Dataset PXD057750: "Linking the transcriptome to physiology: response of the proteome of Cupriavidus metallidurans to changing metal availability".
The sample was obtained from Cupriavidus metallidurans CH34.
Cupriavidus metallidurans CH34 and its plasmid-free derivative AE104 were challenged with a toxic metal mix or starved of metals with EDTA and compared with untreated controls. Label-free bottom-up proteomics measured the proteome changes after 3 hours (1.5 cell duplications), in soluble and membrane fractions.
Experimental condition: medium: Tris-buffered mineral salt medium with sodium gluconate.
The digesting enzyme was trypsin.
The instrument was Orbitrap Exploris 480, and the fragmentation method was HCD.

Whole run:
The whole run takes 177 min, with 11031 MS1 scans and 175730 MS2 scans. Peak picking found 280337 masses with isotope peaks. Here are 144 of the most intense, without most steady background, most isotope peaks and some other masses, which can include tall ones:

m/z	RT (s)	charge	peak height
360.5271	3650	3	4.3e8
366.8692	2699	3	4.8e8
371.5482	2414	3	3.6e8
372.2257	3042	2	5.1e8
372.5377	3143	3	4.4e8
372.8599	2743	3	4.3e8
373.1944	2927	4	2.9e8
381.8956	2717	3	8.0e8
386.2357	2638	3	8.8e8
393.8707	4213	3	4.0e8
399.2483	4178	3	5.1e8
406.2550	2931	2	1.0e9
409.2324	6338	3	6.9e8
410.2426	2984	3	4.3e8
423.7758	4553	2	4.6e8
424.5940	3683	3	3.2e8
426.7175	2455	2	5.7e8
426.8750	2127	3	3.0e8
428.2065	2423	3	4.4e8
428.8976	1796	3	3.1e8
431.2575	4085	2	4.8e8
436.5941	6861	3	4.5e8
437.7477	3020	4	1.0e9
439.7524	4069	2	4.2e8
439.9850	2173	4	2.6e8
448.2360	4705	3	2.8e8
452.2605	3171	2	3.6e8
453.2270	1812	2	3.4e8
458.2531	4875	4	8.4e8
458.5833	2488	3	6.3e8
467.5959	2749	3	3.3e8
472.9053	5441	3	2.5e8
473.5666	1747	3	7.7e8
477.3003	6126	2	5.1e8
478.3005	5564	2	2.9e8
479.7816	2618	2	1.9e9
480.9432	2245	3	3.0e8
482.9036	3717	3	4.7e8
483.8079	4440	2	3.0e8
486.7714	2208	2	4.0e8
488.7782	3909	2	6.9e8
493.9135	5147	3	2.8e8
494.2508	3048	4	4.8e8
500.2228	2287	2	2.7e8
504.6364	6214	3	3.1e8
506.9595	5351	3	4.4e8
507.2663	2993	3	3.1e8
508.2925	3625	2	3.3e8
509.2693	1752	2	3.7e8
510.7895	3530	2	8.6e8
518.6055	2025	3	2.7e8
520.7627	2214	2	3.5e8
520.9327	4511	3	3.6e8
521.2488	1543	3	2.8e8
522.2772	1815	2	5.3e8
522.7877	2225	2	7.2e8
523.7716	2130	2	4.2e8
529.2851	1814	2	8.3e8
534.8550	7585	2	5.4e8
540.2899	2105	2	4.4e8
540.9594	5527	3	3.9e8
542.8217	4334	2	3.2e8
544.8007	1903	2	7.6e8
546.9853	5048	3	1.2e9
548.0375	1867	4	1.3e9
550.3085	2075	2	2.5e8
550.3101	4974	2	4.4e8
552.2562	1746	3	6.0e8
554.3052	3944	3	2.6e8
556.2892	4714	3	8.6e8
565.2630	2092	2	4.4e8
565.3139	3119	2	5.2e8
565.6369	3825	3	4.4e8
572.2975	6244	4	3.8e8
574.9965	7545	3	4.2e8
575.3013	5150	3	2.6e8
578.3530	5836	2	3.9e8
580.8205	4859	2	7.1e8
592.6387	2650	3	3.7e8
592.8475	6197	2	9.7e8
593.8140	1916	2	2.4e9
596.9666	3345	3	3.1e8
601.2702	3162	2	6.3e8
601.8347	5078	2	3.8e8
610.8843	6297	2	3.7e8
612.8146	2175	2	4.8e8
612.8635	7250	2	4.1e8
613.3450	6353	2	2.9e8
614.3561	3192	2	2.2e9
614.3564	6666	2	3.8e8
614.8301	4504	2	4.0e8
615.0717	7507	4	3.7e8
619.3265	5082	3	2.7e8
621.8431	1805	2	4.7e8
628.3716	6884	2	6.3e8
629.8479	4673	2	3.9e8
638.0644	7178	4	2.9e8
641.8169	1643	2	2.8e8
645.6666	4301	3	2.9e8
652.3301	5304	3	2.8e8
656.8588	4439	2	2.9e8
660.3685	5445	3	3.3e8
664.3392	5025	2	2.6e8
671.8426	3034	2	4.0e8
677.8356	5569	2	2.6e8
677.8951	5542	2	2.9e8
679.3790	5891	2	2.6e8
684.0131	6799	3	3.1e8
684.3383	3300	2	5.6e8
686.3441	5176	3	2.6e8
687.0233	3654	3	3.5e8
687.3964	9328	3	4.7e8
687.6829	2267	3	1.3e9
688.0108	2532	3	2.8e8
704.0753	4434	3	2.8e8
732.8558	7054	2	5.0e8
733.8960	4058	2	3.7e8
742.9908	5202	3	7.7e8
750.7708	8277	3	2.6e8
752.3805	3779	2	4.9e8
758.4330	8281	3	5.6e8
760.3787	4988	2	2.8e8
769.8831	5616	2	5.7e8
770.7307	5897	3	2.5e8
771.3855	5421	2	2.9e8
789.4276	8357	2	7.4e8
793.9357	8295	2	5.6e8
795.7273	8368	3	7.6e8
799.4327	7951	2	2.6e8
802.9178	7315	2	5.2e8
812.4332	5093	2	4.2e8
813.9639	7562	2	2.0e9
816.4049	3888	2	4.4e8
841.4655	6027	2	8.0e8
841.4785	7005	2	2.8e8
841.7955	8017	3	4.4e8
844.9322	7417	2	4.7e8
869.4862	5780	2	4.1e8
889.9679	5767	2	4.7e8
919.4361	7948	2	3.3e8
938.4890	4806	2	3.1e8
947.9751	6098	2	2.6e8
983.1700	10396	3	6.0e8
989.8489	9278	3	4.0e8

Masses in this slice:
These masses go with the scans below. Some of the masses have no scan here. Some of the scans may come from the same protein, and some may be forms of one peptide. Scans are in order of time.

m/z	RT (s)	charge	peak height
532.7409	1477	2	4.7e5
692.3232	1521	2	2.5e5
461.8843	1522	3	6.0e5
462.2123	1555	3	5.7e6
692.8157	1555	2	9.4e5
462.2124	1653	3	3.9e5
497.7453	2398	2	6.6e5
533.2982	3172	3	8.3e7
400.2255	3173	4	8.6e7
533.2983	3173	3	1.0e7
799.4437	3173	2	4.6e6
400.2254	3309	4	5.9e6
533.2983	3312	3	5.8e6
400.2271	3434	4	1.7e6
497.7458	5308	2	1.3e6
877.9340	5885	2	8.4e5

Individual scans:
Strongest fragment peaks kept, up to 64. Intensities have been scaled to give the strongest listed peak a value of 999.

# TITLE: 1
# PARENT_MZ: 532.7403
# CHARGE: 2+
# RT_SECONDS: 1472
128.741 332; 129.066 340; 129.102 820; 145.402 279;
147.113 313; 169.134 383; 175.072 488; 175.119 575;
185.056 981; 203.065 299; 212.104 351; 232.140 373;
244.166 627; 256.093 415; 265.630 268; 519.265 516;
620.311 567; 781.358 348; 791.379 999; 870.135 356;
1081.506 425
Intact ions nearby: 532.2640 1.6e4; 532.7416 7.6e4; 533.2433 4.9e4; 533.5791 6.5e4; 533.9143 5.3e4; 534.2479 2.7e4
Peak annotations: 175.12 = y1; 232.14 = y2; 519.27 = y4; 620.31 = y5; 791.38 = y7; 203.07 = b2; 185.06 = b2-H2O; 256.09 = b3-H2O; 175.07 = a2; 129.07 = int. AG
Candidates, best first:
* DSAGNTWTGR	99%

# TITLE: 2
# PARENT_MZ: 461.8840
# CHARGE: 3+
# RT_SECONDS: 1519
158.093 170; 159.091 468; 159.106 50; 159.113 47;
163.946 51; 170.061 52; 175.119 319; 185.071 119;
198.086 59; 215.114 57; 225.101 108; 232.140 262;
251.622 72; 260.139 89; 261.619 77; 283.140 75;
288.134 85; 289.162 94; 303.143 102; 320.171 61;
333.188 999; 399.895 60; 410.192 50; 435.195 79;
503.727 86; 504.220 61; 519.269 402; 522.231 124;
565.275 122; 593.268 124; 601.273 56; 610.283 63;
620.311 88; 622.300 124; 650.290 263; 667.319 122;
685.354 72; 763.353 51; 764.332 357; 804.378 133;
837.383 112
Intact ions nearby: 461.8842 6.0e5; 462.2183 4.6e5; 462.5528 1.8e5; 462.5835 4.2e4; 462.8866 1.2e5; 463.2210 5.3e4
Compared with scan 1, the neutral mass is about 319.16 Da heavier. Recurring here: scan 1's y1, y2, y4 and y5. Shifted by that mass: that scan's b2 to 522.23 (b4 here).
Peak annotations: 175.12 = y1; 232.14 = y2; 333.19 = y3; 519.27 = y4; 260.14 = y4 2+; 620.31 = y5; 320.17 = b2; 435.20 = b3; 522.23 = b4; 261.62 = b4 2+; 593.27 = b5; 650.29 = b6; 764.33 = b7; 158.09 = y1-NH3; 215.11 = y2-NH3; 251.62 = y4-NH3 2+; 303.14 = b2-NH3; 504.22 = b4-H2O; 288.13 = b5-H2O 2+; 565.28 = a5; 159.09 = Imm-W
Candidates, best first:
* YRDSAGNTWTGR	99%

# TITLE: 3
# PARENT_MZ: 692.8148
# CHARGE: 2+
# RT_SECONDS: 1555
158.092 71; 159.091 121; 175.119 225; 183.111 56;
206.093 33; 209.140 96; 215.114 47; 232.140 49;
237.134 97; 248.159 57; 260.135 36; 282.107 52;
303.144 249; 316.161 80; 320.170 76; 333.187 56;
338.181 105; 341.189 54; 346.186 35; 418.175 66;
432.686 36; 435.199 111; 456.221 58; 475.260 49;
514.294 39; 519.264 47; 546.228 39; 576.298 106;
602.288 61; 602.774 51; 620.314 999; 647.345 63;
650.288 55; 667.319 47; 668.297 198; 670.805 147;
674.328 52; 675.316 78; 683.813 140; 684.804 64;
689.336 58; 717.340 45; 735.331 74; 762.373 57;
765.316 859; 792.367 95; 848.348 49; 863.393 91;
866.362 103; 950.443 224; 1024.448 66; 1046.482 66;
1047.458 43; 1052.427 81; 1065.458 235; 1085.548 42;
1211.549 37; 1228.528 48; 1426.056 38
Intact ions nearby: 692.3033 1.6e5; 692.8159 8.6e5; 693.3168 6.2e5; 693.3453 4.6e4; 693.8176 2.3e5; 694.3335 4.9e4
Against scan 2, the neutral mass is about 0.98 Da heavier. Shared peaks include scan 2's b2, b3, b6, y1, y2, y3, y4 and y5. Shifted by that mass: scan 2's b7 to 765.32.
Peak annotations: 175.12 = y1; 232.14 = y2; 333.19 = y3; 519.26 = y4; 620.31 = y5; 735.33 = y6; 792.37 = y7; 863.39 = y8; 950.44 = y9; 1065.46 = y10; 320.17 = b2; 435.20 = b3; 650.29 = b6; 765.32 = b7; 866.36 = b8; 1052.43 = b9; 158.09 = y1-NH3; 215.11 = y2-NH3; 316.16 = y3-NH3; 717.34 = y6-H2O; 1047.46 = y10-H2O; 602.77 = y11-NH3 2+; 303.14 = b2-NH3; 418.18 = b3-NH3; 848.35 = b8-H2O; 1024.45 = a9; 683.81 = p-H2O 2+; 159.09 = Imm-W
Candidates, best first:
* YRDSAGN[Deamidated]TWTGR	99%

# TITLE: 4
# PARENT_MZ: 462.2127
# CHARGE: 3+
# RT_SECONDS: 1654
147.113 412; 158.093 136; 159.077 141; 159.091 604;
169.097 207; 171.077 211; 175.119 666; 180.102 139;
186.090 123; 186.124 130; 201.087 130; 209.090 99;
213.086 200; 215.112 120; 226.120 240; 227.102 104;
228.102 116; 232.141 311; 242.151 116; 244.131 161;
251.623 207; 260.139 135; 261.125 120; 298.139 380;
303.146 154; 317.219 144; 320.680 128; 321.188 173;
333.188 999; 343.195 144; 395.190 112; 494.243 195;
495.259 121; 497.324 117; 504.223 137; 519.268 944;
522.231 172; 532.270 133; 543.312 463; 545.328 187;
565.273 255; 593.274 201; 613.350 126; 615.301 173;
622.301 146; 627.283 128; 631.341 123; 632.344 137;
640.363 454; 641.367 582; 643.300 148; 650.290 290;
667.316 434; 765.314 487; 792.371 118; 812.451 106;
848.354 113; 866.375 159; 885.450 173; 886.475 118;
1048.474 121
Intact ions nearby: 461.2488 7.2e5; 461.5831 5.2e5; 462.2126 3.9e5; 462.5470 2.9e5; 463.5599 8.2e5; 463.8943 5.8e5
The same neutral mass as scan 3, in a different charge state, but 2 min later. The peaks in common include scan 3's b6, b7, y1, y2, y3, y4 and y7.
Peak annotations: 175.12 = y1; 232.14 = y2; 333.19 = y3; 519.27 = y4; 260.14 = y4 2+; 792.37 = y7; 522.23 = b4; 593.27 = b5; 650.29 = b6; 765.31 = b7; 158.09 = y1-NH3; 215.11 = y2-NH3; 251.62 = y4-NH3 2+; 303.15 = b2-NH3; 504.22 = b4-H2O; 848.35 = b8-H2O; 565.27 = a5; 159.08 = int. SA; 159.09 = Imm-W
Candidates, best first:
* YRDSAGN[Deamidated]TWTGR	99%

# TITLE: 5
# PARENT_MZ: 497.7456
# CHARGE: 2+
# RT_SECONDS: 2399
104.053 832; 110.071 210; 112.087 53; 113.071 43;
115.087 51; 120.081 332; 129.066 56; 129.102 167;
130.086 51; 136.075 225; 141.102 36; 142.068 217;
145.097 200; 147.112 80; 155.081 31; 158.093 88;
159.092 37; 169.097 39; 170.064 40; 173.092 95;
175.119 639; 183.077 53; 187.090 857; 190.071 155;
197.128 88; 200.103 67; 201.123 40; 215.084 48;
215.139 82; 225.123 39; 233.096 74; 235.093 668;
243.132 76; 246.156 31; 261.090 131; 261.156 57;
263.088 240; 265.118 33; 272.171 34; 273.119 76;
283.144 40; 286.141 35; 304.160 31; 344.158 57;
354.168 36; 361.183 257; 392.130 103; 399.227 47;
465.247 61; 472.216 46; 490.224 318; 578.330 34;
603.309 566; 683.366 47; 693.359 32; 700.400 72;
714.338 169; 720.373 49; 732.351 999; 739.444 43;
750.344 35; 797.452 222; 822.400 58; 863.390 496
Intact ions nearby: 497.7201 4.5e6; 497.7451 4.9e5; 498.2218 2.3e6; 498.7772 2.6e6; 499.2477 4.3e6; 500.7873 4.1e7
Peak annotations: 147.11 = y1; 261.16 = y3; 465.25 = y5; 578.33 = y6; 693.36 = y7; 822.40 = y8; 173.09 = b2; 129.10 = y1-H2O; 130.09 = y1-NH3; 155.08 = b2-H2O; 145.10 = a2; 120.08 = Imm-F
Candidates, best first:
* TAEDLGFGGK	90%

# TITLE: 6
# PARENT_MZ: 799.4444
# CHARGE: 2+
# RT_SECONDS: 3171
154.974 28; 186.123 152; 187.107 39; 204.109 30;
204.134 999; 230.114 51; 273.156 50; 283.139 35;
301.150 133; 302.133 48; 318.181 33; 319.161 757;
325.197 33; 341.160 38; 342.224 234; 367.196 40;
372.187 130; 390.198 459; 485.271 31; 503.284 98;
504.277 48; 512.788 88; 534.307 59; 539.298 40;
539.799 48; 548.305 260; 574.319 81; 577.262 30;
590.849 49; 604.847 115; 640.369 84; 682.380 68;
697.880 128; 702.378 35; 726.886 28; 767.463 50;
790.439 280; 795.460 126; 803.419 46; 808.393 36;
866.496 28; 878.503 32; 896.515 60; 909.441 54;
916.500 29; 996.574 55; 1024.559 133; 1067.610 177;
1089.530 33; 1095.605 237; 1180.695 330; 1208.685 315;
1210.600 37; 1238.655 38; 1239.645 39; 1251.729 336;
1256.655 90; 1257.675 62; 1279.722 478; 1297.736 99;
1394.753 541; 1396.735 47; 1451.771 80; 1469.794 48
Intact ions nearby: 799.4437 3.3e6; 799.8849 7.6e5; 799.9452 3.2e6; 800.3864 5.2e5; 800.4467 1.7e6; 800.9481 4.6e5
Peak annotations: 204.13 = y2; 319.16 = y3; 390.20 = y4; 503.28 = y5; 574.32 = y6; 702.38 = y7; 803.42 = y8; 916.50 = y9; 1256.66 = y12; 186.12 = b2; 342.22 = b3; 682.38 = b6; 795.46 = b7; 896.52 = b8; 1024.56 = b9; 512.79 = b9 2+; 1095.61 = b10; 548.31 = b10 2+; 1208.69 = b11; 604.85 = b11 2+; 1279.72 = b12; 640.37 = b12 2+; 1394.75 = b13; 697.88 = b13 2+; 1451.77 = b14; 187.11 = y2-NH3; 301.15 = y3-H2O; 302.13 = y3-NH3; 372.19 = y4-H2O; 1238.66 = y12-H2O; 1239.65 = y12-NH3; 325.20 = b3-NH3; 878.50 = b8-H2O; 504.28 = b9-NH3 2+; 539.30 = b10-H2O 2+; 767.46 = a7; 996.57 = a9; 1067.61 = a10; 1180.70 = a11; 1251.73 = a12; 790.44 = p-H2O 2+; 230.11 = int. TQ; 341.16 = int. PGW; 539.80 = b10-H2O 2+ isotope
Candidates, best first:
* GKRPGWLTQALAN[Deamidated]GK	99%

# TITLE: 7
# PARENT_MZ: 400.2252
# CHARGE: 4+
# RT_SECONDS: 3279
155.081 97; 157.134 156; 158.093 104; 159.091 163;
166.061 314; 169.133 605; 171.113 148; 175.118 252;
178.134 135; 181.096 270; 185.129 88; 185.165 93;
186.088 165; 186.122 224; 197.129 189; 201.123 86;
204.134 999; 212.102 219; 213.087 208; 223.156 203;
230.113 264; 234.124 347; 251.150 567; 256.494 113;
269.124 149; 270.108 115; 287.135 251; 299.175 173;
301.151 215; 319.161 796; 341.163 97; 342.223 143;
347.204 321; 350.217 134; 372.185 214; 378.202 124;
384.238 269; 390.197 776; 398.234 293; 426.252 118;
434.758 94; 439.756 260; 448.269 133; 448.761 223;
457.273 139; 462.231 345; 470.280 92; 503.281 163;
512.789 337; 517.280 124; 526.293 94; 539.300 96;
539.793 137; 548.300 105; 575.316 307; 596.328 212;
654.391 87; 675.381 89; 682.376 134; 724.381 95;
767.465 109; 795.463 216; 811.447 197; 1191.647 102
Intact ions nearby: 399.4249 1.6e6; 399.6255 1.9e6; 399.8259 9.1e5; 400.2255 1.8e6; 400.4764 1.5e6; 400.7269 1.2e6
The same neutral mass as scan 6, at another charge, but 2 min later. The peaks in common include scan 6's b6, b7, b9 2+, b10 2+, y2, y3, y4 and y5.
Peak annotations: 204.13 = y2; 319.16 = y3; 390.20 = y4; 503.28 = y5; 186.12 = b2; 342.22 = b3; 682.38 = b6; 795.46 = b7; 398.23 = b7 2+; 448.76 = b8 2+; 512.79 = b9 2+; 548.30 = b10 2+; 301.15 = y3-H2O; 372.19 = y4-H2O; 439.76 = b8-H2O 2+; 539.30 = b10-H2O 2+; 539.79 = b10-NH3 2+; 1191.65 = b11-NH3; 596.33 = b11-NH3 2+; 767.47 = a7; 341.16 = int. PGW; 159.09 = Imm-W
Candidates, best first:
* GKRPGWLTQALAN[Deamidated]GK	99%

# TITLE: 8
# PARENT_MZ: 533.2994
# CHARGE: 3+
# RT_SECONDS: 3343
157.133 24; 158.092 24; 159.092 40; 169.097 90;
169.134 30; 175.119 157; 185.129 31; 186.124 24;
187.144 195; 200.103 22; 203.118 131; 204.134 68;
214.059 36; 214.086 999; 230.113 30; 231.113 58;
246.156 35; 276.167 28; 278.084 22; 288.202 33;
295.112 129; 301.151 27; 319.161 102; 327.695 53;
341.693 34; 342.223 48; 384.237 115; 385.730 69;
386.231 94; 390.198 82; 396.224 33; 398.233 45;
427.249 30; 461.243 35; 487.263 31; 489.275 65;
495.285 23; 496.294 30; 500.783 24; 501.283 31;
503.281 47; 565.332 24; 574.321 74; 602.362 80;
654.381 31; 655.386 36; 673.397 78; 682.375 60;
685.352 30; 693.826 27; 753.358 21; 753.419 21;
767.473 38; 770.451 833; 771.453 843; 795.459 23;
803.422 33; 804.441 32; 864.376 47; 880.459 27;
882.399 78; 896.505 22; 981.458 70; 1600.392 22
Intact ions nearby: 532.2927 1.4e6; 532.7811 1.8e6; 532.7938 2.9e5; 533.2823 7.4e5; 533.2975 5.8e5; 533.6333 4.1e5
The same neutral mass as scan 6, at another charge, but 3 min later. Shared peaks include scan 6's b7, b8, y2, y3, y4, y5, y6 and y8.
Peak annotations: 204.13 = y2; 319.16 = y3; 390.20 = y4; 503.28 = y5; 574.32 = y6; 803.42 = y8; 186.12 = b2; 342.22 = b3; 496.29 = b5; 682.38 = b6; 341.69 = b6 2+; 795.46 = b7; 398.23 = b7 2+; 896.51 = b8; 301.15 = y3-H2O; 685.35 = y7-NH3; 169.10 = b2-NH3; 654.38 = a6; 159.09 = Imm-W
Candidates, best first:
* GKRPGWLTQALAN[Deamidated]GK	90%

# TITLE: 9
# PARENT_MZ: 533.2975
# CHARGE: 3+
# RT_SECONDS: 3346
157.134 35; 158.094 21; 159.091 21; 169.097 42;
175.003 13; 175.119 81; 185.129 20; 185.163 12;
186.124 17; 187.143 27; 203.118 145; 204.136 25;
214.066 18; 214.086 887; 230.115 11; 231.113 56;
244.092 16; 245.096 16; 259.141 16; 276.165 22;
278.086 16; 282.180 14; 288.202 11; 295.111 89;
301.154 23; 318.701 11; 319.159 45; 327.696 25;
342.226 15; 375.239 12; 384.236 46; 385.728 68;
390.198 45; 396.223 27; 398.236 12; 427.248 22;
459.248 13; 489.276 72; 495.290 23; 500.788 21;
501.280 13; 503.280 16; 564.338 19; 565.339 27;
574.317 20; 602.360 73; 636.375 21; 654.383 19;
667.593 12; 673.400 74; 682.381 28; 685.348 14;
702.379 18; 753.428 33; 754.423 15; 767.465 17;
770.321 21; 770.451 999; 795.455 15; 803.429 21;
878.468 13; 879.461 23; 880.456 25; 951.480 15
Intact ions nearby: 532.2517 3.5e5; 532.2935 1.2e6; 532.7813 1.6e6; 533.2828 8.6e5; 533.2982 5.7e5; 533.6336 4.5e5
The same neutral mass as scan 7, at another charge. Shared peaks include that scan's b3, b6, b7, b7 2+, y2, y3, y4 and y5.
Peak annotations: 204.14 = y2; 319.16 = y3; 390.20 = y4; 503.28 = y5; 574.32 = y6; 702.38 = y7; 803.43 = y8; 186.12 = b2; 342.23 = b3; 682.38 = b6; 795.46 = b7; 398.24 = b7 2+; 685.35 = y7-NH3; 169.10 = b2-NH3; 654.38 = a6; 767.47 = a7; 159.09 = Imm-W
Candidates, best first:
* GKRPGWLTQALAN[Deamidated]GK	90%

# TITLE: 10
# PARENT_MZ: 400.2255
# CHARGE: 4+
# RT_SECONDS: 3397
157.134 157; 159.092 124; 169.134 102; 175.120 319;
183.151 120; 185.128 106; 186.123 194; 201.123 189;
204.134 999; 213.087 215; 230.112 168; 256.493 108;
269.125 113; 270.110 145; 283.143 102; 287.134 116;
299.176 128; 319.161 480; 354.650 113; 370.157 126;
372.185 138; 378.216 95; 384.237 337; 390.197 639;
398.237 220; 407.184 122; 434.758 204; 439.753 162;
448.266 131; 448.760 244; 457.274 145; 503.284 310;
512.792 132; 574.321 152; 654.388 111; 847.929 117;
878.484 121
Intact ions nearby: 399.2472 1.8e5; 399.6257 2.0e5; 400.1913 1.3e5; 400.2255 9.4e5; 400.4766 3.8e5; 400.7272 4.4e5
The same precursor as scan 7, but 2 min later. Recurring here: that scan's b2, b7 2+, b8 2+, b9 2+, y2, y3, y4 and y5.
Peak annotations: 204.13 = y2; 319.16 = y3; 390.20 = y4; 503.28 = y5; 574.32 = y6; 186.12 = b2; 398.24 = b7 2+; 448.76 = b8 2+; 512.79 = b9 2+; 878.48 = b8-H2O; 439.75 = b8-H2O 2+; 157.13 = int. AL-CO; 185.13 = int. AL; 230.11 = int. TQ; 159.09 = Imm-W
Candidates, best first:
* GKRPGWLTQALAN[Deamidated]GK	99%

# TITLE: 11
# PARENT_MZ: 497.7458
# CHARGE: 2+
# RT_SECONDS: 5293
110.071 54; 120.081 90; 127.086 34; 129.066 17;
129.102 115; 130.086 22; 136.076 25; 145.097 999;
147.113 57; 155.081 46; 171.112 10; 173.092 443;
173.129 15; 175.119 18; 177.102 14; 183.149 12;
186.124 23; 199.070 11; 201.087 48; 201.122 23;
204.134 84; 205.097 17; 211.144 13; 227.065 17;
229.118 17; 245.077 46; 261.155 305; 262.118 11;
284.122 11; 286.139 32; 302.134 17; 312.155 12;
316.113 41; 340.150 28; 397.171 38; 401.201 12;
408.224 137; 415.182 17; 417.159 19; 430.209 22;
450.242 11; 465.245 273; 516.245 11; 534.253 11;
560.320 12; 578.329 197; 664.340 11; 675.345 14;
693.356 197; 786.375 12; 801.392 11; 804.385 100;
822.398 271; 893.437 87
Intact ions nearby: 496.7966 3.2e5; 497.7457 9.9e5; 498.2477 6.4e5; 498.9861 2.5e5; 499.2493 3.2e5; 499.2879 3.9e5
The same precursor as scan 5, but 48 min later. Recurring here: that scan's b2, y1, y3, y5, y6, y7 and y8.
Peak annotations: 147.11 = y1; 204.13 = y2; 261.16 = y3; 408.22 = y4; 465.25 = y5; 578.33 = y6; 693.36 = y7; 822.40 = y8; 893.44 = y9; 173.09 = b2; 302.13 = b3; 417.16 = b4; 129.10 = y1-H2O; 130.09 = y1-NH3; 186.12 = y2-H2O; 675.35 = y7-H2O; 804.39 = y8-H2O; 155.08 = b2-H2O; 284.12 = b3-H2O; 145.10 = a2; 171.11 = int. LG; 177.10 = int. GF-CO; 201.09 = int. AE; 201.12 = int. DL-CO; 205.10 = int. GF; 227.07 = int. ED-H2O; 229.12 = int. DL; 245.08 = int. ED; 262.12 = int. GFG; 286.14 = int. DLG; 316.11 = int. AED; 415.18 = int. EDLG; 120.08 = Imm-F
Candidates, best first:
* TAEDLGFGGK	99%

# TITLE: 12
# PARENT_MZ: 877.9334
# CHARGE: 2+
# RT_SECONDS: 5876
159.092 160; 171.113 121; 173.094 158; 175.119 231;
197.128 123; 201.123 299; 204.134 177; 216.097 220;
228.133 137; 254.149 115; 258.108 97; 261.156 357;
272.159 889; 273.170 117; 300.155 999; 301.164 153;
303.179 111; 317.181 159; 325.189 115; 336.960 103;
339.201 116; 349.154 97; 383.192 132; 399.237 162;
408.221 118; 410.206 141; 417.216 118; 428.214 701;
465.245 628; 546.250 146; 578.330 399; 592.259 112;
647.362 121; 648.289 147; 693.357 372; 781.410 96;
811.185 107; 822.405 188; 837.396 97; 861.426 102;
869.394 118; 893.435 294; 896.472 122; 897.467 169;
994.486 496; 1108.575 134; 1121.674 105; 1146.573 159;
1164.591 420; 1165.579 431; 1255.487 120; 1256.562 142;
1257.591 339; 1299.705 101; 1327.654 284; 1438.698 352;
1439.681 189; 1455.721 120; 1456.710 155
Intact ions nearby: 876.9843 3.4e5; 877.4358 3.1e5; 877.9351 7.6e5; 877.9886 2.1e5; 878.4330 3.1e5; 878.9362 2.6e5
Against scan 11, this peptide measures about 760.38 Da heavier. Shared peaks include scan 11's y2, y3, y4, y5, y6, y7, y8 and y9.
Peak annotations: 204.13 = y2; 261.16 = y3; 408.22 = y4; 465.25 = y5; 578.33 = y6; 693.36 = y7; 822.41 = y8; 893.44 = y9; 994.49 = y10; 1164.59 = y12; 1327.65 = y13; 1455.72 = y14; 171.11 = b1; 300.16 = b2; 428.21 = b3; 1146.57 = y12-H2O; 1438.70 = y14-NH3; 410.21 = b3-H2O; 272.16 = a2; 173.09 = int. TA; 258.11 = int. EQ
Candidates, best first:
* [Carbamidomethyl]-IEQYGLTAEDLGFGGK	80%
* IE[Carbamidomethyl]QYGLTAEDLGFGGK	5%

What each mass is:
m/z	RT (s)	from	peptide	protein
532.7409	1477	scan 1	DSAGNTWTGR	stpA
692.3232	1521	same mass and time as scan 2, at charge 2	YRDSAGNTWTGR	stpA
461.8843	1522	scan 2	YRDSAGNTWTGR	stpA
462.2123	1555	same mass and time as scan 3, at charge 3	YRDSAGN[Deamidated]TWTGR	stpA
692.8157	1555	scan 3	YRDSAGN[Deamidated]TWTGR	stpA
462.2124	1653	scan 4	YRDSAGN[Deamidated]TWTGR	stpA
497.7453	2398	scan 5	TAEDLGFGGK	stpA
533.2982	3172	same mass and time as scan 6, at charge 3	GKRPGWLTQALAN[Deamidated]GK	stpA
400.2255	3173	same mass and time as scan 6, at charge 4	GKRPGWLTQALAN[Deamidated]GK	stpA
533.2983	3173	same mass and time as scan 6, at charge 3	GKRPGWLTQALAN[Deamidated]GK	stpA
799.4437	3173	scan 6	GKRPGWLTQALAN[Deamidated]GK	stpA
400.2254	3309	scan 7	GKRPGWLTQALAN[Deamidated]GK	stpA
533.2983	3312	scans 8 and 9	GKRPGWLTQALAN[Deamidated]GK	stpA
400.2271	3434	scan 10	GKRPGWLTQALAN[Deamidated]GK	stpA
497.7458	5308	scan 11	TAEDLGFGGK	stpA
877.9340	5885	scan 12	[Carbamidomethyl]-IEQYGLTAEDLGFGGK (site uncertain)	stpA

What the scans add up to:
- Scans 1, 2, 3, 4, 5, 6, 7, 8, 9, 10, 11 and 12: 5 peptides of Histone-like nucleoid-structuring protein HNS-like: transcriptional regulator (stpA, Q1LH27). These scans cover residues 37-52 and 68-94 of its 102 residues.